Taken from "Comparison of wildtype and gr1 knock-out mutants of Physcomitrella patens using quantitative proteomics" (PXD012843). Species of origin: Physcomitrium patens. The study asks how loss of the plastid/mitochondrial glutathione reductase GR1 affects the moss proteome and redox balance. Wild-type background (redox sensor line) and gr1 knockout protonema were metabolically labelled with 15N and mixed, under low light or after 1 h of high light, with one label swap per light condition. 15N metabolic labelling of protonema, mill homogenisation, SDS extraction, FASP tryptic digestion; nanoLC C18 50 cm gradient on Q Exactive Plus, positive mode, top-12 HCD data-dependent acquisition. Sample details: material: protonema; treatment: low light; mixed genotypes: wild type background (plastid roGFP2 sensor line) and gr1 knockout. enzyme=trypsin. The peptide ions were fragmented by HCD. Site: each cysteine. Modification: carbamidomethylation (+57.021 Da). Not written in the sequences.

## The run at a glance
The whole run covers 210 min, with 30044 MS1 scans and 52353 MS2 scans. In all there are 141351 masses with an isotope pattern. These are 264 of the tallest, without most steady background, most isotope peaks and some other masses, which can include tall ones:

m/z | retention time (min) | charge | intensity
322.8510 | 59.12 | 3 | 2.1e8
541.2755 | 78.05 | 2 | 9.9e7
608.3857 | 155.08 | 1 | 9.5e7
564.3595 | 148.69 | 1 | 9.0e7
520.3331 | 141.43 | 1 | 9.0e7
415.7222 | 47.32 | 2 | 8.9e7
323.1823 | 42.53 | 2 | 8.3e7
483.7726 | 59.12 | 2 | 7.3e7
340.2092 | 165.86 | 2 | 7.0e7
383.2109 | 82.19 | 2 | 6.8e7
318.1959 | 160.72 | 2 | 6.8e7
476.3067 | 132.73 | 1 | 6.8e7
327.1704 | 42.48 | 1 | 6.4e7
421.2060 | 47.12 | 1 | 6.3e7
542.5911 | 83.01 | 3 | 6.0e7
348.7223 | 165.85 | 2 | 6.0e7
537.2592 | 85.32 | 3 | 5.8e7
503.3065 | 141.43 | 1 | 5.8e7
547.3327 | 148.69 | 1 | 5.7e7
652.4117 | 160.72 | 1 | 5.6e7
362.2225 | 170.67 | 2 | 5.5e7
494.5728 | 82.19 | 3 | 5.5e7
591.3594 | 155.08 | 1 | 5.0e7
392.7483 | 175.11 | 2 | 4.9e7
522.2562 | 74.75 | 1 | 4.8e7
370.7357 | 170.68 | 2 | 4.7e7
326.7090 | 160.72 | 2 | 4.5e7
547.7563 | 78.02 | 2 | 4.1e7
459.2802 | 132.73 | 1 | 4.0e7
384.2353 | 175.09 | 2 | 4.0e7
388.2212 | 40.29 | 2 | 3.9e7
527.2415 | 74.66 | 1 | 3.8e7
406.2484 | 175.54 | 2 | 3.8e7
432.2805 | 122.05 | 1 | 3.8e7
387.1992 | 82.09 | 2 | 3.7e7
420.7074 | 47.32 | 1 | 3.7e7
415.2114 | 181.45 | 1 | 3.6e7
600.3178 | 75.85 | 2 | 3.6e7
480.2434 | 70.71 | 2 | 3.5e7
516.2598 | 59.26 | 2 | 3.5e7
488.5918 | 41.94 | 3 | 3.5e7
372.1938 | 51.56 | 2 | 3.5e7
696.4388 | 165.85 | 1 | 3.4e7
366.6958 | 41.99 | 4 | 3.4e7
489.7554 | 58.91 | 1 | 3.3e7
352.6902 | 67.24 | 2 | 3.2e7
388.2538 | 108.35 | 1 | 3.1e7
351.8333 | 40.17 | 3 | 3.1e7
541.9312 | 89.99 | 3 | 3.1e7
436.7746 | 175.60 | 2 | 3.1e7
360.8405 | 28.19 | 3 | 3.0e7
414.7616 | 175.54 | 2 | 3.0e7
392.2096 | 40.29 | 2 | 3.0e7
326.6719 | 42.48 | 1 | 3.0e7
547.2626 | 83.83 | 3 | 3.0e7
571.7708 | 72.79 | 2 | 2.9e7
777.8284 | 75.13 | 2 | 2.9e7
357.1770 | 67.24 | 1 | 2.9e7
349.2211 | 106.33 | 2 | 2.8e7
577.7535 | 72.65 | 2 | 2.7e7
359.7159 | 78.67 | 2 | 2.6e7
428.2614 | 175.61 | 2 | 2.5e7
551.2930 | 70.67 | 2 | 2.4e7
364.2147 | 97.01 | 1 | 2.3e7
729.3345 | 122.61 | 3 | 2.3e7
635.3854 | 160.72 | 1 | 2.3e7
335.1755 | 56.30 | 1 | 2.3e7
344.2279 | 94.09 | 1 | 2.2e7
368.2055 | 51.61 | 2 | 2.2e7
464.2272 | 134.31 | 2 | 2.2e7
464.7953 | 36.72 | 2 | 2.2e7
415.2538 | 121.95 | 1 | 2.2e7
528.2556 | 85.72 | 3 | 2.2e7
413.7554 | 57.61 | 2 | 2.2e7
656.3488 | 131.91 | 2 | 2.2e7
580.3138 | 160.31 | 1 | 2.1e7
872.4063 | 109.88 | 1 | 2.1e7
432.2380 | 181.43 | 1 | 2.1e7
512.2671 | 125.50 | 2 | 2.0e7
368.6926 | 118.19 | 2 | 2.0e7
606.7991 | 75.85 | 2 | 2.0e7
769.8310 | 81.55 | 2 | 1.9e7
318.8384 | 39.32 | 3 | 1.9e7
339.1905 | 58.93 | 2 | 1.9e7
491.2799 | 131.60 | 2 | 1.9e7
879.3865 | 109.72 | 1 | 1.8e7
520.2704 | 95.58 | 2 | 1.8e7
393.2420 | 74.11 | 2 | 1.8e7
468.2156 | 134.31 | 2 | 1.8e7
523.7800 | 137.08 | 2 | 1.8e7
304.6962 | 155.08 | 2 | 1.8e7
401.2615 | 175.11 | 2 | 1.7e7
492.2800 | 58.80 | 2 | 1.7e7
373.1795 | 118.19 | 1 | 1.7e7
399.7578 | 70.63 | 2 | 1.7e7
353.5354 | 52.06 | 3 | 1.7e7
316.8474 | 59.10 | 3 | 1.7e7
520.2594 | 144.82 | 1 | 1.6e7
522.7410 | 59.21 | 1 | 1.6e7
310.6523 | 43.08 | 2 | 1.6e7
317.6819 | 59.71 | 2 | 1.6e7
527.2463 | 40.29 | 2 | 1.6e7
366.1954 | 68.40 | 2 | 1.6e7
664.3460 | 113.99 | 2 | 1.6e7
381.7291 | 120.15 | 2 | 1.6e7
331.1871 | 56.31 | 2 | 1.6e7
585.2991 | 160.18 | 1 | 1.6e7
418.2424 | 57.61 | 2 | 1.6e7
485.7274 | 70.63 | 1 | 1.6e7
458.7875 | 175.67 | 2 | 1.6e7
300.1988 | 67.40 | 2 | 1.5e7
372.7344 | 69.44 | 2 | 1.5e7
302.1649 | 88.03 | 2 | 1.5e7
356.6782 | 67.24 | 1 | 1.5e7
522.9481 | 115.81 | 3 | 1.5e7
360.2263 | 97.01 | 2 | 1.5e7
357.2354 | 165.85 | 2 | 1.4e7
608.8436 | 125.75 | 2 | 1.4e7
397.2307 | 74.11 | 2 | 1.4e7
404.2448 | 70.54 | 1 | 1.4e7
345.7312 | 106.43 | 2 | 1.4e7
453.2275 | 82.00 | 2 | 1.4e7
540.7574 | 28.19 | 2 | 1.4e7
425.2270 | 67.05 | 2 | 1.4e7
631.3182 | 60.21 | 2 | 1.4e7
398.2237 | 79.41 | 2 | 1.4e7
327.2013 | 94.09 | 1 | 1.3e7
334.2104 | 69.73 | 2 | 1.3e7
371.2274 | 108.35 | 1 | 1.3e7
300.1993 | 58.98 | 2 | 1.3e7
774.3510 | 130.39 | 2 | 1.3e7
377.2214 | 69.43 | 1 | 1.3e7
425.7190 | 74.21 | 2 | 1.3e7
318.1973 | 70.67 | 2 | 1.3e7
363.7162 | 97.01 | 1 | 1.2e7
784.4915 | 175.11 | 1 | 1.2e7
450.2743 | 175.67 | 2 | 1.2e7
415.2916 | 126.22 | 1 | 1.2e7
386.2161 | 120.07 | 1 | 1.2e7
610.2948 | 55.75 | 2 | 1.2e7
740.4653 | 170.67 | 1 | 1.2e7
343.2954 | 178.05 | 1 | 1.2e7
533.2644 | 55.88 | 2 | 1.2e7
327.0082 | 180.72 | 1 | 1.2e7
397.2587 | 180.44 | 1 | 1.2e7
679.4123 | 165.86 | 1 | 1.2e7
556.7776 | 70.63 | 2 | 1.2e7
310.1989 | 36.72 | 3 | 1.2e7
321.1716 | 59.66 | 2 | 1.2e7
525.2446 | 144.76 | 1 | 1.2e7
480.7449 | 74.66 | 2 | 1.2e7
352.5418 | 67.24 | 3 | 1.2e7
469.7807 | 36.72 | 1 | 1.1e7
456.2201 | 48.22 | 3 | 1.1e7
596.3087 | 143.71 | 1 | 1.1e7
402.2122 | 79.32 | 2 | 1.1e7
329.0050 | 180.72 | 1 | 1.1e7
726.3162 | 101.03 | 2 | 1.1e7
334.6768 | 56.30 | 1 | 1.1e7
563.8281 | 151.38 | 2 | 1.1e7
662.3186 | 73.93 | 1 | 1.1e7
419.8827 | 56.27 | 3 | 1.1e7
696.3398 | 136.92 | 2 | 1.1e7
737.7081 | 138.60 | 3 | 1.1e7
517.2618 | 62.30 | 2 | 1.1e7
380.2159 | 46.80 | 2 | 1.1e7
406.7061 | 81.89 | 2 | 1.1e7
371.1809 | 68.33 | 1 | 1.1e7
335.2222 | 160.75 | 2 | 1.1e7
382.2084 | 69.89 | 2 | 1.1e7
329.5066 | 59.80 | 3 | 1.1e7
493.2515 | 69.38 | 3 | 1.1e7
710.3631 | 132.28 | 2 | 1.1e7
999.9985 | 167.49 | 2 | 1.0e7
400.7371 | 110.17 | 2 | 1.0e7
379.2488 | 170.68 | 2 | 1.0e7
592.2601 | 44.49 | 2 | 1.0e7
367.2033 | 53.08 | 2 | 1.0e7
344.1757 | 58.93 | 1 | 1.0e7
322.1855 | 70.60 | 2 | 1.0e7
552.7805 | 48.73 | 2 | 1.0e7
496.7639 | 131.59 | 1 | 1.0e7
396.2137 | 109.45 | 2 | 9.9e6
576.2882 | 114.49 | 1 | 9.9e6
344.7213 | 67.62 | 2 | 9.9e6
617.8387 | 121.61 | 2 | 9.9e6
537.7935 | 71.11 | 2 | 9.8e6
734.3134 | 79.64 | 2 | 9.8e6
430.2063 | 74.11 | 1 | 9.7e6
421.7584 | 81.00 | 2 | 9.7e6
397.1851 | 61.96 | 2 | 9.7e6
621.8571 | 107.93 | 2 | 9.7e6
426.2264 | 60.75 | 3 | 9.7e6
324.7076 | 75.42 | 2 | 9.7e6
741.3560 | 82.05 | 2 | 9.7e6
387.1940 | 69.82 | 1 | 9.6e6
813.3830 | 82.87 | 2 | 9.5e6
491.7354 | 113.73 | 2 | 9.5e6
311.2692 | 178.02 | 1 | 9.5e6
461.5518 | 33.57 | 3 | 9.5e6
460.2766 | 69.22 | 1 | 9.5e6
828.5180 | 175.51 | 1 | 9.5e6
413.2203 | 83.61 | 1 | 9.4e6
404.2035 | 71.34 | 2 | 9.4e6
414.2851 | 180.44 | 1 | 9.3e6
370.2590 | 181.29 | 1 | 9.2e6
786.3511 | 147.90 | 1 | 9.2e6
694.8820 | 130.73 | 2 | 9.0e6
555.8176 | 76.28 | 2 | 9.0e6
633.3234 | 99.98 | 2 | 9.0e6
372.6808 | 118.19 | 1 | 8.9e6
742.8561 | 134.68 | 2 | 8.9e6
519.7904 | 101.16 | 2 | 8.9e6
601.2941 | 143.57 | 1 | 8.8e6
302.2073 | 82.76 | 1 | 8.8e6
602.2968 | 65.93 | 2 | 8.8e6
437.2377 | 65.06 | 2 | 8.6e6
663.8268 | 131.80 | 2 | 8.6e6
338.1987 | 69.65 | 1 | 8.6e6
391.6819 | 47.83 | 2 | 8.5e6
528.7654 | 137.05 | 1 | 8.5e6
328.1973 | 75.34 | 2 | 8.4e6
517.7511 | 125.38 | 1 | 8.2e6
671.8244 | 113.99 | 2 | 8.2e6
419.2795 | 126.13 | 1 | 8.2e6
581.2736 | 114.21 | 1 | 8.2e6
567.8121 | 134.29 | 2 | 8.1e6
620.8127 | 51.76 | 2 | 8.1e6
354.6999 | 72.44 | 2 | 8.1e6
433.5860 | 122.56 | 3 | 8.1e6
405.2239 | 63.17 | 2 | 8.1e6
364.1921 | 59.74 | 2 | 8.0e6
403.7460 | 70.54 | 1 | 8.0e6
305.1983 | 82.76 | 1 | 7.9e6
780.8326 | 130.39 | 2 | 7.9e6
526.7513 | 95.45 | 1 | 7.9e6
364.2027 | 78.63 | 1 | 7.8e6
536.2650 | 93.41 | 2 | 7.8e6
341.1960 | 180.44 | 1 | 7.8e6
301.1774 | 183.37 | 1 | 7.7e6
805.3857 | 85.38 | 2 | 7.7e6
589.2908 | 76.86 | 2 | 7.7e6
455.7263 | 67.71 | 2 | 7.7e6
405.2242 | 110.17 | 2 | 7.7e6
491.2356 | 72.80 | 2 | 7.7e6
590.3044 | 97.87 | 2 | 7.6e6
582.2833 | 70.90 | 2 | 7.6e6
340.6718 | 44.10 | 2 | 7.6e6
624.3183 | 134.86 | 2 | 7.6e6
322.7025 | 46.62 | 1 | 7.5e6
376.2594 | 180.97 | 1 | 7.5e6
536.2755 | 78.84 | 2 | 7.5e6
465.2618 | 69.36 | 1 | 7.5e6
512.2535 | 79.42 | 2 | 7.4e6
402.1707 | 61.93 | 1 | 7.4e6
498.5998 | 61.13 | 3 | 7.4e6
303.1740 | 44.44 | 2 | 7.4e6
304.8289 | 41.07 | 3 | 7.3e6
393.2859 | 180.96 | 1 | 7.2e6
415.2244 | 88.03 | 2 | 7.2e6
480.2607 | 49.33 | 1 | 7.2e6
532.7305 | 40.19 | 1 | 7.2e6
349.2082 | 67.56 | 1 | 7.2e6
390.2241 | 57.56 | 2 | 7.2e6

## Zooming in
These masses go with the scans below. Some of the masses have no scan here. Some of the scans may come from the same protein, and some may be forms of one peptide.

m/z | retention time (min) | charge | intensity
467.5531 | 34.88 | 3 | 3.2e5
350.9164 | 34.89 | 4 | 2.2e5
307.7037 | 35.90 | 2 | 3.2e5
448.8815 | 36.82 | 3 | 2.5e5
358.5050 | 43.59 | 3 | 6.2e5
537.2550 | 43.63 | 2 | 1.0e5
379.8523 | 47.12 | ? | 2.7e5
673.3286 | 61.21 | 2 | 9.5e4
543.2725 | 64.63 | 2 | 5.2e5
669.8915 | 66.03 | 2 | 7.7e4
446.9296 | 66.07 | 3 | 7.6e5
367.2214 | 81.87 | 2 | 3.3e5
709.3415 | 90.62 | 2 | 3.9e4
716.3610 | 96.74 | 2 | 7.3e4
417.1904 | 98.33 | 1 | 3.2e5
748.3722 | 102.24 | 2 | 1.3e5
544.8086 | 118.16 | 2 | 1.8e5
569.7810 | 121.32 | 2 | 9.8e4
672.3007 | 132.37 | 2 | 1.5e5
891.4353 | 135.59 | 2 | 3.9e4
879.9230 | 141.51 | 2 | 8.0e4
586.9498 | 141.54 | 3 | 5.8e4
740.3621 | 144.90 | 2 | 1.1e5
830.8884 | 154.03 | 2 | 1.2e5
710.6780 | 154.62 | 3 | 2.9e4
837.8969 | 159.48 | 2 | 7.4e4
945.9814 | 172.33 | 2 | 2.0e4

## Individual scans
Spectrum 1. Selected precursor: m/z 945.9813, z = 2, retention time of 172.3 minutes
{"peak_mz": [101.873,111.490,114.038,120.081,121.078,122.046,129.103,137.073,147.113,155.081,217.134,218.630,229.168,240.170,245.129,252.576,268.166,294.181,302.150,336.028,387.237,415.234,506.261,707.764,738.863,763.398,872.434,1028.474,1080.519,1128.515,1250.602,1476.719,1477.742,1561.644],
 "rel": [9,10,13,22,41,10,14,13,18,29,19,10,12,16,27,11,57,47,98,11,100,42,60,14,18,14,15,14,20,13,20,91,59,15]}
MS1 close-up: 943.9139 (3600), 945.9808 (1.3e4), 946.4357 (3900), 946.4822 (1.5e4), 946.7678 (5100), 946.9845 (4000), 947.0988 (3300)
Putative peptide: FPGLPEGLTDTGSLPDFK 0.99
Marked peaks:
m/z 120.081: imm. F
m/z 129.103: y1-H2O
m/z 147.113: y1
m/z 155.081: internal-PG
m/z 217.134: a2
m/z 245.129: b2
m/z 268.166: internal-PGL
m/z 294.181: y2
m/z 302.150: b3
m/z 387.237: a4
m/z 415.234: b4
m/z 506.261: y4
m/z 738.863: y14²⁺
m/z 763.398: y7
m/z 1080.519: y10
m/z 1476.719: y14

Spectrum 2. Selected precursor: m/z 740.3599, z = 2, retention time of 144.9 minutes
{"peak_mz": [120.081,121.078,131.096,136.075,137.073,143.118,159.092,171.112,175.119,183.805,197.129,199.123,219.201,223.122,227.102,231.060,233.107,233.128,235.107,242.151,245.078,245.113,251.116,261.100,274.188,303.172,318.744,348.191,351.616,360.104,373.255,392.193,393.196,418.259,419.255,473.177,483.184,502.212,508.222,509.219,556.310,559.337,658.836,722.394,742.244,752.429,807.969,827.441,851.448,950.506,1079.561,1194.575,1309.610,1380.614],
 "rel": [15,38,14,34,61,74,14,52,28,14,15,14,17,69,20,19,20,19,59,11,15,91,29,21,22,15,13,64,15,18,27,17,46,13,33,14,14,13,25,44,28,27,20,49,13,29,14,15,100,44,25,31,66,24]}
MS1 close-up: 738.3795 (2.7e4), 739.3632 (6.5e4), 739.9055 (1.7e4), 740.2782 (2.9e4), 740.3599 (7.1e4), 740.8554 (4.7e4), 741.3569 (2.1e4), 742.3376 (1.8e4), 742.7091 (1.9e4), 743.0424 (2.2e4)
Putative peptide: VADDEVEYWVVR 0.99
Marked peaks:
m/z 136.075: imm. Y
m/z 143.118: a2
m/z 159.092: imm. W
m/z 171.112: b2
m/z 175.119: y1
m/z 274.188: y2
m/z 360.104: internal-DDE
m/z 373.255: y3
m/z 559.337: y4
m/z 722.394: y5
m/z 851.448: y6
m/z 950.506: y7
m/z 1079.561: y8
m/z 1194.575: y9
m/z 1309.610: y10

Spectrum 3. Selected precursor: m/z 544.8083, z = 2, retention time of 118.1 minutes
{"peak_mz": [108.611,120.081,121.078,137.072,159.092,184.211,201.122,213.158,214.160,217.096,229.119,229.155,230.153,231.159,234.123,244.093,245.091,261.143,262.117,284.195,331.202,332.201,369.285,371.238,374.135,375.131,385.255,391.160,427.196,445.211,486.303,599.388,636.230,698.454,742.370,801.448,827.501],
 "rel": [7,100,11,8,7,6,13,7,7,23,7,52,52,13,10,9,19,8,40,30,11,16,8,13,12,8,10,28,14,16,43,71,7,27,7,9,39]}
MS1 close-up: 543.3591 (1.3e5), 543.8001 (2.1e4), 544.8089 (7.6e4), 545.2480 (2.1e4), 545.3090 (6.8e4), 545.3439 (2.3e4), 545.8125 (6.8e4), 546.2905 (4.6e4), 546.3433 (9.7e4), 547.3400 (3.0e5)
Putative peptide: FNEVITRPL 0.99
Marked peaks:
m/z 120.081: imm. F
m/z 201.122: internal-EV-CO
m/z 213.158: internal-VI
m/z 229.119: internal-EV
m/z 229.155: y2
m/z 234.123: a2
m/z 244.093: internal-NE
m/z 245.091: b2-NH3
m/z 262.117: b2
m/z 371.238: internal-ITR
m/z 374.135: b3-NH3
m/z 385.255: y3
m/z 391.160: b3
m/z 486.303: y4
m/z 599.388: y5
m/z 698.454: y6
m/z 827.501: y7

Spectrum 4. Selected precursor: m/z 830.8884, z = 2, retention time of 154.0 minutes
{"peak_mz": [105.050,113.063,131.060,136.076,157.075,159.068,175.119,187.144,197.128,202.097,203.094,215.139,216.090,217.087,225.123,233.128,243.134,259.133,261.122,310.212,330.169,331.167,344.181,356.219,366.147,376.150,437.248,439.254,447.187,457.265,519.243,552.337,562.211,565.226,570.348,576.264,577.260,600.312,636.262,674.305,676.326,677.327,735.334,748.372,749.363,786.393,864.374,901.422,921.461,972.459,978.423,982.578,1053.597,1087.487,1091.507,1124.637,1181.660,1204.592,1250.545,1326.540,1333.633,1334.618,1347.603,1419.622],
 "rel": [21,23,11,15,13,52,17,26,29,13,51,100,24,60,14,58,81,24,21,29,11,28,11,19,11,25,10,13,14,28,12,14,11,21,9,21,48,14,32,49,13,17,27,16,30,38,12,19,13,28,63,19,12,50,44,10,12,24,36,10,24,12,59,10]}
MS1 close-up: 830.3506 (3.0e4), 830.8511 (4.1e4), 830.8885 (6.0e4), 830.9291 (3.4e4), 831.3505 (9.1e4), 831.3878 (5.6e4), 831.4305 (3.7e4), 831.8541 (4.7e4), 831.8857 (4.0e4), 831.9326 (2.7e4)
Putative peptide: ELAPYDADWYYVR 0.99
Marked peaks:
m/z 136.076: imm. Y
m/z 175.119: y1
m/z 215.139: a2
m/z 225.123: b2-H2O
m/z 243.134: b2
m/z 376.150: internal-PYD
m/z 437.248: y3
m/z 447.187: internal-APYD
m/z 562.211: internal-PYDAD
m/z 600.312: y4
m/z 674.305: y10²⁺
m/z 786.393: y5
m/z 901.422: y6
m/z 972.459: y7
m/z 1087.487: y8
m/z 1250.545: y9
m/z 1347.603: y10
Likely also present: LTIELINEVACEEK [z=2] - b4 457.265, y4 565.226, b5 570.348, y5 636.262, y6 735.334, y7 864.374, y8 978.423, y9 1091.507, y10 1204.592, y11 1333.633

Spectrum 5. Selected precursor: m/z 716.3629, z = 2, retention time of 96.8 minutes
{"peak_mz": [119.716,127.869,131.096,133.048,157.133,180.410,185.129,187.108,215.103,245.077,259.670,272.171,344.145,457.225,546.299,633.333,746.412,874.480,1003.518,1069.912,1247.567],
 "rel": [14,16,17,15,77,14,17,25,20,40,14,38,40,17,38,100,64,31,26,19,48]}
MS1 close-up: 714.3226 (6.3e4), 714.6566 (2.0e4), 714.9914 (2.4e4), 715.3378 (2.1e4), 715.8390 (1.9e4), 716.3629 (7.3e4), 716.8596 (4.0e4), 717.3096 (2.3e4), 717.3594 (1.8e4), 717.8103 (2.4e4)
Putative peptide: AIDEEQLSGGSGLR 0.90
Marked peaks:
m/z 157.133: a2
m/z 185.129: b2
m/z 245.077: internal-DE
m/z 546.299: y6
m/z 633.333: y7
m/z 746.412: y8
m/z 874.480: y9
m/z 1003.518: y10

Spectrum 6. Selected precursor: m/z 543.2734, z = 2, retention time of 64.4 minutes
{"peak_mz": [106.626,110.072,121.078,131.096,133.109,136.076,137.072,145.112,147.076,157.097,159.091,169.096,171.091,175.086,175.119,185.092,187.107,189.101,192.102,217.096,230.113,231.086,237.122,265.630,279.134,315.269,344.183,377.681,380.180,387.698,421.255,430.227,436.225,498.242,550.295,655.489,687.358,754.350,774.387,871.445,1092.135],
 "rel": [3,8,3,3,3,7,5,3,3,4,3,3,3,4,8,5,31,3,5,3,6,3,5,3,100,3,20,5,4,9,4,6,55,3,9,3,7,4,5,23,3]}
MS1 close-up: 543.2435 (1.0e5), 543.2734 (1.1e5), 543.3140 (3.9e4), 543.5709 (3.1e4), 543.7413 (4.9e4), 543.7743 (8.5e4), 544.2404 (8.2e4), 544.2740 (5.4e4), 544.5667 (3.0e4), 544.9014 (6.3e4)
Putative peptide: DVPSHEFVR 0.99
Marked peaks:
m/z 110.072: imm. H
m/z 157.097: internal-PS-CO
m/z 175.119: y1
m/z 185.092: internal-PS
m/z 187.107: a2
m/z 344.183: y5²⁺
m/z 387.698: y6²⁺
m/z 421.255: y3
m/z 436.225: y7²⁺
m/z 550.295: y4
m/z 687.358: y5
m/z 774.387: y6
m/z 871.445: y7

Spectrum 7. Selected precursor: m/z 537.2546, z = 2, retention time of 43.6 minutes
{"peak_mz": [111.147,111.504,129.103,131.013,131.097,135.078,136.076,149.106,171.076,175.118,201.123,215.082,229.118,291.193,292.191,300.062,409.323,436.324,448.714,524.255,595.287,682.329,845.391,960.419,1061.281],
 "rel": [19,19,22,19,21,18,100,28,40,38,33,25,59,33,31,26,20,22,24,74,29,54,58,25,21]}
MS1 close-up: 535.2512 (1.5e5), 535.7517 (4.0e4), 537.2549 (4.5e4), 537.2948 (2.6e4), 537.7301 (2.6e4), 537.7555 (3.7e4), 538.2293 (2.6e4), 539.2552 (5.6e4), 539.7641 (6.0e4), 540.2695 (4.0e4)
Putative peptide: IDYSAPHDR 0.99
Marked peaks:
m/z 136.076: imm. Y
m/z 175.118: y1
m/z 201.123: a2
m/z 229.118: b2
m/z 524.255: y4
m/z 595.287: y5
m/z 682.329: y6
m/z 845.391: y7
m/z 960.419: y8

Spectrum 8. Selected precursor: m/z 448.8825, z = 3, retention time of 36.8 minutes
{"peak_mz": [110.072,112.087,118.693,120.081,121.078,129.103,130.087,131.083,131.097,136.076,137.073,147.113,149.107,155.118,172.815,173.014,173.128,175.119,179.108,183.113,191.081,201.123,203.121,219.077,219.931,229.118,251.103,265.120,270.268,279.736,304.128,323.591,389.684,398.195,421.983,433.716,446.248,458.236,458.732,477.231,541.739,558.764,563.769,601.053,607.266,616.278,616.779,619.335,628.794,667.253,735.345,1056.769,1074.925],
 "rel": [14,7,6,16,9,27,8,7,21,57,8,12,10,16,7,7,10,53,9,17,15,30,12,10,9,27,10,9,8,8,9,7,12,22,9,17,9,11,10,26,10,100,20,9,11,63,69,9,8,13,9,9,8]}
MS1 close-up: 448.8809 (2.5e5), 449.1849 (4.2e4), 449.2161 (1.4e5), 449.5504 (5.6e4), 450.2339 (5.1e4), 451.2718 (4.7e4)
Putative peptide: IDYSAPHDRDR 0.99
Marked peaks:
m/z 110.072: imm. H
m/z 112.087: imm. R-NH3
m/z 136.076: imm. Y
m/z 175.119: y1
m/z 201.123: a2
m/z 229.118: b2
m/z 251.103: internal-YS
m/z 389.684: y6-NH3²⁺
m/z 398.195: y6²⁺
m/z 433.716: y7²⁺
m/z 446.248: y3
m/z 477.231: y8²⁺
m/z 558.764: y9²⁺
m/z 607.266: y10-H2O²⁺
m/z 616.278: y10²⁺
m/z 616.779: y10²⁺ isotope

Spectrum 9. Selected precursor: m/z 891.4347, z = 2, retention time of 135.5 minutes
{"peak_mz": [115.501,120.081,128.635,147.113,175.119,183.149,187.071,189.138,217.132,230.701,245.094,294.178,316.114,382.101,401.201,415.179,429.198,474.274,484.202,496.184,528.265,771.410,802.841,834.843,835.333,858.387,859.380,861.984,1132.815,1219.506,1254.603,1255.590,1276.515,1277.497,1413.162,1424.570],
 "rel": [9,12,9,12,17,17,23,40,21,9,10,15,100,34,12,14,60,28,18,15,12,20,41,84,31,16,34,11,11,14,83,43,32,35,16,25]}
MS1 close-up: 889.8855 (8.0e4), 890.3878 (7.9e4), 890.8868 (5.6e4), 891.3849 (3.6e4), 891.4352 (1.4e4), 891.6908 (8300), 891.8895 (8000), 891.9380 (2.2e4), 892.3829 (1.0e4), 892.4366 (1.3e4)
Putative peptide: DAEIVPEAGEPEAPMVK 0.90
Marked peaks:
m/z 147.113: y1
m/z 187.071: b2
m/z 316.114: b3
m/z 401.201: a4
m/z 429.198: b4
m/z 474.274: y4
m/z 484.202: internal-PEAGE
m/z 528.265: b5
m/z 771.410: y7
m/z 1254.603: y12

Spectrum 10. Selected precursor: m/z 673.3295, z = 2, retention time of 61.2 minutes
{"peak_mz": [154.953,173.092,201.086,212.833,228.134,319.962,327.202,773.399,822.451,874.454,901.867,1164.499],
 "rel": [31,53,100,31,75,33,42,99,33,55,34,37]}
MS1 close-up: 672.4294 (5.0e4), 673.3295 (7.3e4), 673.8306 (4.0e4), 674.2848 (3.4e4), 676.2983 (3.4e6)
Putative peptide: AEEAATPAEEVTK 0.90
Marked peaks:
m/z 173.092: a2
m/z 201.086: b2
m/z 773.399: y7
m/z 874.454: y8

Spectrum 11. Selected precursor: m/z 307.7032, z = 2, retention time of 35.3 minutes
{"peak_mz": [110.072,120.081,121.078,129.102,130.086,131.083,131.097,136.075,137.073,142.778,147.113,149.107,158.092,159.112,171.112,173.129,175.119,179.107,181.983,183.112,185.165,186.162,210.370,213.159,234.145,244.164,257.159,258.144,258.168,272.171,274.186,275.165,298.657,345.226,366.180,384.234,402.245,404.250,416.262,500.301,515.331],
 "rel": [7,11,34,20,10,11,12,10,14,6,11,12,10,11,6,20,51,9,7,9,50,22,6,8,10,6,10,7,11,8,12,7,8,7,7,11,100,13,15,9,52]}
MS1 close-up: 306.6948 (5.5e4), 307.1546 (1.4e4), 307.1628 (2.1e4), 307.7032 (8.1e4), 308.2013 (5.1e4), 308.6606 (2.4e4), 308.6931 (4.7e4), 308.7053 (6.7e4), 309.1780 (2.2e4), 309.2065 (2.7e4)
Putative peptide: not identified

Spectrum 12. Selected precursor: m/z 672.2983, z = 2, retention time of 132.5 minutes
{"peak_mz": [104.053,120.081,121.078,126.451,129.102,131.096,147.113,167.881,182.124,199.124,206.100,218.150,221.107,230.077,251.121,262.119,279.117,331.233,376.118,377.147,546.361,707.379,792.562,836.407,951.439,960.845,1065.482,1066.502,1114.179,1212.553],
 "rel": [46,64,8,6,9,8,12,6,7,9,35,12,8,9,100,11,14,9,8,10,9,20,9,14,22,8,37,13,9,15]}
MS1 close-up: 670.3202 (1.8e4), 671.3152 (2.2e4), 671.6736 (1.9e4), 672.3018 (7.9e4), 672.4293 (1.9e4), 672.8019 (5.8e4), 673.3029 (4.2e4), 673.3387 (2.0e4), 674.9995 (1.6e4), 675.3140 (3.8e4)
Putative peptide: MFNDEFNDIAK 0.99
Marked peaks:
m/z 104.053: imm. M
m/z 120.081: imm. F
m/z 129.102: y1-H2O
m/z 147.113: y1
m/z 218.150: y2
m/z 230.077: internal-ND
m/z 251.121: a2
m/z 262.119: internal-FN
m/z 279.117: b2
m/z 331.233: y3
m/z 377.147: internal-FND
m/z 707.379: y6
m/z 836.407: y7
m/z 951.439: y8
m/z 1065.482: y9
m/z 1212.553: y10

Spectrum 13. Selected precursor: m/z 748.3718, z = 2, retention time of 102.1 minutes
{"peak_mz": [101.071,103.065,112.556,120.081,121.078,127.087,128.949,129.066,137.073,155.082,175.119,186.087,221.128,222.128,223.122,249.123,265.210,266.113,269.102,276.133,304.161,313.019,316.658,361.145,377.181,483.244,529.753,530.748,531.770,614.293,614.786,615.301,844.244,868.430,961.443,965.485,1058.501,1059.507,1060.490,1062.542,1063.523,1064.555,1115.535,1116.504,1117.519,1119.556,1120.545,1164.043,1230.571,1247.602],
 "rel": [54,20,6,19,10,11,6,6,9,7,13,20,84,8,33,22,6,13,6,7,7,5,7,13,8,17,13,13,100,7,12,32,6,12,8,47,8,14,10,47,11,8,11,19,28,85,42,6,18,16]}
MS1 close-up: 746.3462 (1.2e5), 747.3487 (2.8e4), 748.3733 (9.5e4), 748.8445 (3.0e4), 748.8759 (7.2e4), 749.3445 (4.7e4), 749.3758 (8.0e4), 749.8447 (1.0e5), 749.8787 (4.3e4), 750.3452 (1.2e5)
Putative peptide: TFQGPPHGIQEER 0.75
Marked peaks:
m/z 101.071: imm. Q
m/z 120.081: imm. F
m/z 127.087: internal-GP-CO
m/z 155.082: internal-GP
m/z 175.119: y1
m/z 186.087: internal-QG
m/z 221.128: a2
m/z 249.123: b2
m/z 276.133: internal-FQ
m/z 304.161: y2
m/z 377.181: b3
m/z 483.244: y8²⁺
m/z 531.770: y9²⁺
m/z 615.301: y11-H2O²⁺
m/z 868.430: y7
m/z 965.485: y8
m/z 1062.542: y9
m/z 1063.523: b10
m/z 1119.556: y10
m/z 1230.571: y11-NH3
m/z 1247.602: y11

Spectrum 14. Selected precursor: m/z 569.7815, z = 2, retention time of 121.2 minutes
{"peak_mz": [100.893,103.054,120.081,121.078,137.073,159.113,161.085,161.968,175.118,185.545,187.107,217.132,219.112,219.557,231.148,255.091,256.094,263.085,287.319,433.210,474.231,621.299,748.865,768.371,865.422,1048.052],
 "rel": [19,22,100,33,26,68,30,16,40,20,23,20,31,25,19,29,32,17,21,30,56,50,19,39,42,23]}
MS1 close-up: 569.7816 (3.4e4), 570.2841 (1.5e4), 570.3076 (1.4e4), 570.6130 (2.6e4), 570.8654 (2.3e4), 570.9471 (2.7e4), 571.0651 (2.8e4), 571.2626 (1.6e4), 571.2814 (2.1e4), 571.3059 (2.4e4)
Putative peptide: SVSPFFPSDR 0.99
Marked peaks:
m/z 120.081: imm. F
m/z 159.113: a2
m/z 175.118: y1
m/z 187.107: b2
m/z 433.210: y7²⁺
m/z 474.231: y4
m/z 621.299: y5
m/z 768.371: y6
m/z 865.422: y7

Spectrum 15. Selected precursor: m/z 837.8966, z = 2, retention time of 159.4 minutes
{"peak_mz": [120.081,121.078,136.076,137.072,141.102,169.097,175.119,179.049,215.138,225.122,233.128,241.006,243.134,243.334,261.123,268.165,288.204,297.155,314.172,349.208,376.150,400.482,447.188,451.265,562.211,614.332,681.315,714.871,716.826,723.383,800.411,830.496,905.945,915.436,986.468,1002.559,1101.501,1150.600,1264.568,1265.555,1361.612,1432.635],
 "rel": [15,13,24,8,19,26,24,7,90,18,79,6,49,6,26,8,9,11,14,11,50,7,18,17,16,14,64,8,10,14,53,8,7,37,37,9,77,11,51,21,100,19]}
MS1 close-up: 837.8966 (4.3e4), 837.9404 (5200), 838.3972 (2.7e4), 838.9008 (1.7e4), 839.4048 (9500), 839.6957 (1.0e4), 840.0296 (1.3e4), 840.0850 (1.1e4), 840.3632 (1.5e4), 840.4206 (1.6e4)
Putative peptide: ELAPYDADWYYIR 0.99
Marked peaks:
m/z 136.076: imm. Y
m/z 141.102: internal-AP-CO
m/z 169.097: internal-AP
m/z 175.119: y1
m/z 215.138: a2
m/z 225.122: b2-H2O
m/z 233.128: internal-PY-CO
m/z 243.134: b2
m/z 261.123: internal-PY
m/z 288.204: y2
m/z 314.172: b3
m/z 376.150: internal-PYD
m/z 447.188: internal-APYD
m/z 451.265: y3
m/z 562.211: internal-PYDAD
m/z 614.332: y4
m/z 681.315: y10²⁺
m/z 716.826: y11²⁺
m/z 800.411: y5
m/z 915.436: y6
m/z 986.468: y7
m/z 1101.501: y8
m/z 1264.568: y9
m/z 1361.612: y10
m/z 1432.635: y11

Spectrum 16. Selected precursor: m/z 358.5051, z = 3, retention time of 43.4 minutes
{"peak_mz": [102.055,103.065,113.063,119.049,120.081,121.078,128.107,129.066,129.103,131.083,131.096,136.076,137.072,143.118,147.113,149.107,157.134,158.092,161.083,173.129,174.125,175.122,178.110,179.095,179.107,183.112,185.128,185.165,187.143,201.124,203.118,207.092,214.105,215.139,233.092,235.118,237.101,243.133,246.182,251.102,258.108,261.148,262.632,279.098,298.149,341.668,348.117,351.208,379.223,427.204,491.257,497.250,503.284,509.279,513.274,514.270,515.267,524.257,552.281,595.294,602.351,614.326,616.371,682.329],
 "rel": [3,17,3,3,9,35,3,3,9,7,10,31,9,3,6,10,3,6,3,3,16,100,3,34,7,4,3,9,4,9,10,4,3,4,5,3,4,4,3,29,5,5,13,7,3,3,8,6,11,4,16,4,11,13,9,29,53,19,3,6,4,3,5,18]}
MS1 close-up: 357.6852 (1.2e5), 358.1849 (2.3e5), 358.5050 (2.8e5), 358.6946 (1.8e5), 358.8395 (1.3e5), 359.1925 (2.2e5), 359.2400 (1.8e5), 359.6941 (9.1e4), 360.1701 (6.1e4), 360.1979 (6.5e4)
Same neutral mass as scan 7, at another charge and at about the same time. Shared peaks include that scan's y1, y4, y5 and y6.
Putative peptide: IDYSAPHDR 0.99
Marked peaks:
m/z 136.076: imm. Y
m/z 158.092: y1-NH3
m/z 175.122: y1
m/z 201.124: a2
m/z 214.105: y3²⁺
m/z 262.632: y4²⁺
m/z 298.149: y5²⁺
m/z 341.668: y6²⁺
m/z 427.204: y3
m/z 524.257: y4
m/z 595.294: y5
m/z 682.329: y6

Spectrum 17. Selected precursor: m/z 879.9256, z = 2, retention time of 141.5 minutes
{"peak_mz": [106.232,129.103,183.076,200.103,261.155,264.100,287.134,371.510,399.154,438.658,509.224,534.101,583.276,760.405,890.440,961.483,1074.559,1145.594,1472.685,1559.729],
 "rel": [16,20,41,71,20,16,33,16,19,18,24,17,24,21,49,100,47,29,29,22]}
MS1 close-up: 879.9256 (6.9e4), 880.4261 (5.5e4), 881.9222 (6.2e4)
Putative peptide: AQSPDDALAMADQIANK 0.90
Marked peaks:
m/z 129.103: y1-H2O
m/z 183.076: b2-NH3
m/z 200.103: b2
m/z 261.155: y2
m/z 287.134: b3
m/z 890.440: y8
m/z 961.483: y9
m/z 1074.559: y10
m/z 1145.594: y11
m/z 1472.685: y14
m/z 1559.729: y15

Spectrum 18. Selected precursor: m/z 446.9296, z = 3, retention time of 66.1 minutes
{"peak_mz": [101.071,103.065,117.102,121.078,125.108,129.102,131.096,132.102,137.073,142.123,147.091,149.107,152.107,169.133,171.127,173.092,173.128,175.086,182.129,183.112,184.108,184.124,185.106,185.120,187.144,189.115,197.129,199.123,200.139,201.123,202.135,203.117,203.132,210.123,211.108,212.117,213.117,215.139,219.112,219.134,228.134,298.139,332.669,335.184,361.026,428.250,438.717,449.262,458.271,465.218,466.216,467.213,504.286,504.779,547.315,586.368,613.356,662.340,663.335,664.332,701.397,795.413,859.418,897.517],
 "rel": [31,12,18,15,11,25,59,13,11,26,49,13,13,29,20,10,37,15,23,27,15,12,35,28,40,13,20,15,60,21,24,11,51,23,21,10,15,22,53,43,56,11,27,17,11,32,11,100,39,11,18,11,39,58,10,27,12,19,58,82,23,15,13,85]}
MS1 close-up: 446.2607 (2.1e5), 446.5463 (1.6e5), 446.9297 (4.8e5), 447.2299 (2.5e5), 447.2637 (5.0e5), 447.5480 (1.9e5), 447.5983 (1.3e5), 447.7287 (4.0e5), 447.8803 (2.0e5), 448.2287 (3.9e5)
Putative peptide: LTVQPVDKPVSR 0.99
Marked peaks:
m/z 101.071: imm. Q
m/z 187.144: a2
m/z 197.129: b2-H2O
m/z 215.139: b2
m/z 449.262: y8²⁺
m/z 458.271: y4
m/z 504.286: y9-H2O²⁺
m/z 504.779: y9-NH3²⁺
m/z 586.368: y5
m/z 701.397: y6
m/z 897.517: y8

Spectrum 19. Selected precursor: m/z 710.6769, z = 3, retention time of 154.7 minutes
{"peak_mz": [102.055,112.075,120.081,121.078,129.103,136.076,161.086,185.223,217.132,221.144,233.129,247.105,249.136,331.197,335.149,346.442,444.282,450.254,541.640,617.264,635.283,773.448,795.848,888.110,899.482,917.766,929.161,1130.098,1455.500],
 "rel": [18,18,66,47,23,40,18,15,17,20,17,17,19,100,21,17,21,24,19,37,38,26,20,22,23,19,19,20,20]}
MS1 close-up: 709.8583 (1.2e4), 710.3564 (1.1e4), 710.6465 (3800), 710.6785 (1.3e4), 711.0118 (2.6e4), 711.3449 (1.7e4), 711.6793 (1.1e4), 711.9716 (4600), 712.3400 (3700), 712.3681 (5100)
Putative peptide: QSTGFNPYSGNGFSLEIPSK 0.60
Marked peaks:
m/z 102.055: imm. E
m/z 120.081: imm. F
m/z 129.103: y1-H2O
m/z 136.076: imm. Y
m/z 331.197: y3
m/z 444.282: y4
m/z 617.264: b6-H2O
m/z 635.283: b6
m/z 773.448: y7

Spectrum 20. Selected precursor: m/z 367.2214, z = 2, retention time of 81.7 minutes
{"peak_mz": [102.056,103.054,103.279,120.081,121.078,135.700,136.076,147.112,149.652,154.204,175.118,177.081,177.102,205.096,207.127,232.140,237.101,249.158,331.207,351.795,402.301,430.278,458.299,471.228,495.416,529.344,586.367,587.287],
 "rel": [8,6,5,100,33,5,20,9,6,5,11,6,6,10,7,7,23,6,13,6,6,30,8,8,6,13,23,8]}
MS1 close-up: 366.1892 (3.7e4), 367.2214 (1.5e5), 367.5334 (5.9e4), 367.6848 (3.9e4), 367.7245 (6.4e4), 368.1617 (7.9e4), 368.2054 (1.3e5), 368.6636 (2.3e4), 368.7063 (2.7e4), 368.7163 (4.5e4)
Putative peptide: FGVVVGR 0.99
Marked peaks:
m/z 120.081: imm. F
m/z 175.118: y1
m/z 177.102: a2
m/z 205.096: b2
m/z 207.127: y4-NH3²⁺
m/z 232.140: y2
m/z 331.207: y3
m/z 430.278: y4
m/z 529.344: y5
m/z 586.367: y6

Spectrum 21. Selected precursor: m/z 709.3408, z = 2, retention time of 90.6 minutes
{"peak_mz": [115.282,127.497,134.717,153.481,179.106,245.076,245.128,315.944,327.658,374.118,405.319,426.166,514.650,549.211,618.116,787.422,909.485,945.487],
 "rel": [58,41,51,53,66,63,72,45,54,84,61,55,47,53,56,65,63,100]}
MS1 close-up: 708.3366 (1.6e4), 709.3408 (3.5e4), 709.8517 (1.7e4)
Putative peptide: DEEVSAPVVEESK 0.90
Marked peaks:
m/z 245.076: b2
m/z 374.118: b3
m/z 787.422: y7
m/z 945.487: y9

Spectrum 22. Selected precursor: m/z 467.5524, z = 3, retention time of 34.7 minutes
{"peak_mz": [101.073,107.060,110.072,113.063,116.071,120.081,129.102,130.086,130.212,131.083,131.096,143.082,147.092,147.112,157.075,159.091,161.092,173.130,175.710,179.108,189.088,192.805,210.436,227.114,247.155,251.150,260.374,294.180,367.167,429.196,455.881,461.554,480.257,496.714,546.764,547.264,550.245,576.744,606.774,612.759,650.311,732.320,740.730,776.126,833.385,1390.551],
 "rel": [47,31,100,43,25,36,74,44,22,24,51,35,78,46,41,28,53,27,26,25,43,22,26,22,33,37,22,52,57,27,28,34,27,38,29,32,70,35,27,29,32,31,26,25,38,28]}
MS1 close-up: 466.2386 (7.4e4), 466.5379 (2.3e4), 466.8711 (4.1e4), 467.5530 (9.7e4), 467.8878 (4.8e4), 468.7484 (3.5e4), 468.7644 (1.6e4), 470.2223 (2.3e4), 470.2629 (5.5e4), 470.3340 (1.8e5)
Putative peptide: TSLHETHDGEFK 0.99
Marked peaks:
m/z 110.072: imm. H
m/z 120.081: imm. F
m/z 129.102: y1-H2O
m/z 130.086: y1-NH3
m/z 147.112: y1
m/z 161.092: a2
m/z 189.088: b2
m/z 294.180: y2
m/z 367.167: y9³⁺
m/z 461.554: precursor-H2O³⁺
m/z 550.245: y9²⁺
m/z 606.774: y10²⁺
m/z 650.311: y11²⁺
m/z 732.320: y6
m/z 833.385: y7

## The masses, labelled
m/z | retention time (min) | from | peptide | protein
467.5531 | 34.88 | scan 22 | TSLHETHDGEFK | GST C-terminal domain-containing protein (A0A7I4ASA6)
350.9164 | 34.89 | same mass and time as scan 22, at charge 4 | TSLHETHDGEFK | GST C-terminal domain-containing protein (A0A7I4ASA6)
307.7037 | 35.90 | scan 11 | unknown | -
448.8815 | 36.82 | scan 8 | IDYSAPHDRDR | GST C-terminal domain-containing protein (A0A7I4ASA6)
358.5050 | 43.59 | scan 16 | IDYSAPHDR | GST C-terminal domain-containing protein (A0A7I4ASA6)
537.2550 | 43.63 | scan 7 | IDYSAPHDR | GST C-terminal domain-containing protein (A0A7I4ASA6)
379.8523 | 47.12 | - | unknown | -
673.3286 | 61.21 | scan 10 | AEEAATPAEEVTK | Uncharacterized protein (A0A2K1IR35)
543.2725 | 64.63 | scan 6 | DVPSHEFVR | 40S ribosomal protein S19 (A9SNK0)
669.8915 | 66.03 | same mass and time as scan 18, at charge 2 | LTVQPVDKPVSR | Eukaryotic translation initiation factor 3 subunit M (A0A2K1JI98)
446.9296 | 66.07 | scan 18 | LTVQPVDKPVSR | Eukaryotic translation initiation factor 3 subunit M (A0A2K1JI98)
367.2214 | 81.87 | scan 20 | FGVVVGR | 6,7-dimethyl-8-ribityllumazine synthase (A9S7P9)
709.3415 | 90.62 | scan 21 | DEEVSAPVVEESK | Uncharacterized protein (A0A2K1IR35)
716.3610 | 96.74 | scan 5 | AIDEEQLSGGSGLR | Uncharacterized protein (A0A2K1IR35)
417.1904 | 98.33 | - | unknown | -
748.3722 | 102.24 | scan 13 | TFQGPPHGIQEER (uncertain) | -
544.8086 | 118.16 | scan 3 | FNEVITRPL | 6,7-dimethyl-8-ribityllumazine synthase (A9S7P9)
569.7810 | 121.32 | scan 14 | SVSPFFPSDR | Uncharacterized protein (A0A2K1JZT3)
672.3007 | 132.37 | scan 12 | MFNDEFNDIAK | GST C-terminal domain-containing protein (A0A7I4ASA6)
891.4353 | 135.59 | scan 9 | DAEIVPEAGEPEAPMVK | Uncharacterized protein (A0A2K1IR35)
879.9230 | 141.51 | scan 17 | AQSPDDALAMADQIANK | Eukaryotic translation initiation factor 3 subunit M (A0A2K1JI98)
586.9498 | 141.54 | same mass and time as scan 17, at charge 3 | AQSPDDALAMADQIANK | Eukaryotic translation initiation factor 3 subunit M (A0A2K1JI98)
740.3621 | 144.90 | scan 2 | VADDEVEYWVVR | Eukaryotic translation initiation factor 3 subunit M (A0A2K1JI98)
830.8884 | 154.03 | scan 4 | ELAPYDADWYYVR | a variant or close relative of 40S ribosomal protein S19 (A9SNK0)
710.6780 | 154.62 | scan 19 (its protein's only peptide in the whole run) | QSTGFNPYSGNGFSLEIPSK (uncertain) | WRKY domain-containing protein (A0A7I4D0Y6), if the peptide is right (rests on one peptide)
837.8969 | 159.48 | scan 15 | ELAPYDADWYYIR | a variant or close relative of 40S ribosomal protein S19 (A9SNK0)
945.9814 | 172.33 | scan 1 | FPGLPEGLTDTGSLPDFK | Photolyase/cryptochrome alpha/beta domain-containing protein (A0A2K1KTM8)

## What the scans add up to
- Scans 2, 17 and 18: 3 peptides of Eukaryotic translation initiation factor 3 subunit M (LOC112291821, A0A2K1JI98). These scans cover residues 90-118 and 337-348 of its 418 residues.
- Scans 3 and 20: 2 peptides of 6,7-dimethyl-8-ribityllumazine synthase (LOC112278534, A9S7P9). These scans cover residues 89-104 of its 234 residues.
- Scans 4, 6 and 15: 3 peptides of 40S ribosomal protein S19 (LOC112294075, A9SNK0) or of its close relatives.
- Scans 5, 9, 10 and 21: 4 peptides of Uncharacterized protein (LOC112274277, A0A2K1IR35). These scans cover residues 254-267, 565-577, 3009-3025 and 3434-3446 of its 3761 residues.
- Scans 7, 8, 12, 16 and 22: 4 peptides of GST C-terminal domain-containing protein (LOC112291309, A0A7I4ASA6). These scans cover residues 261-272, 408-418 and 569-579 of its 585 residues.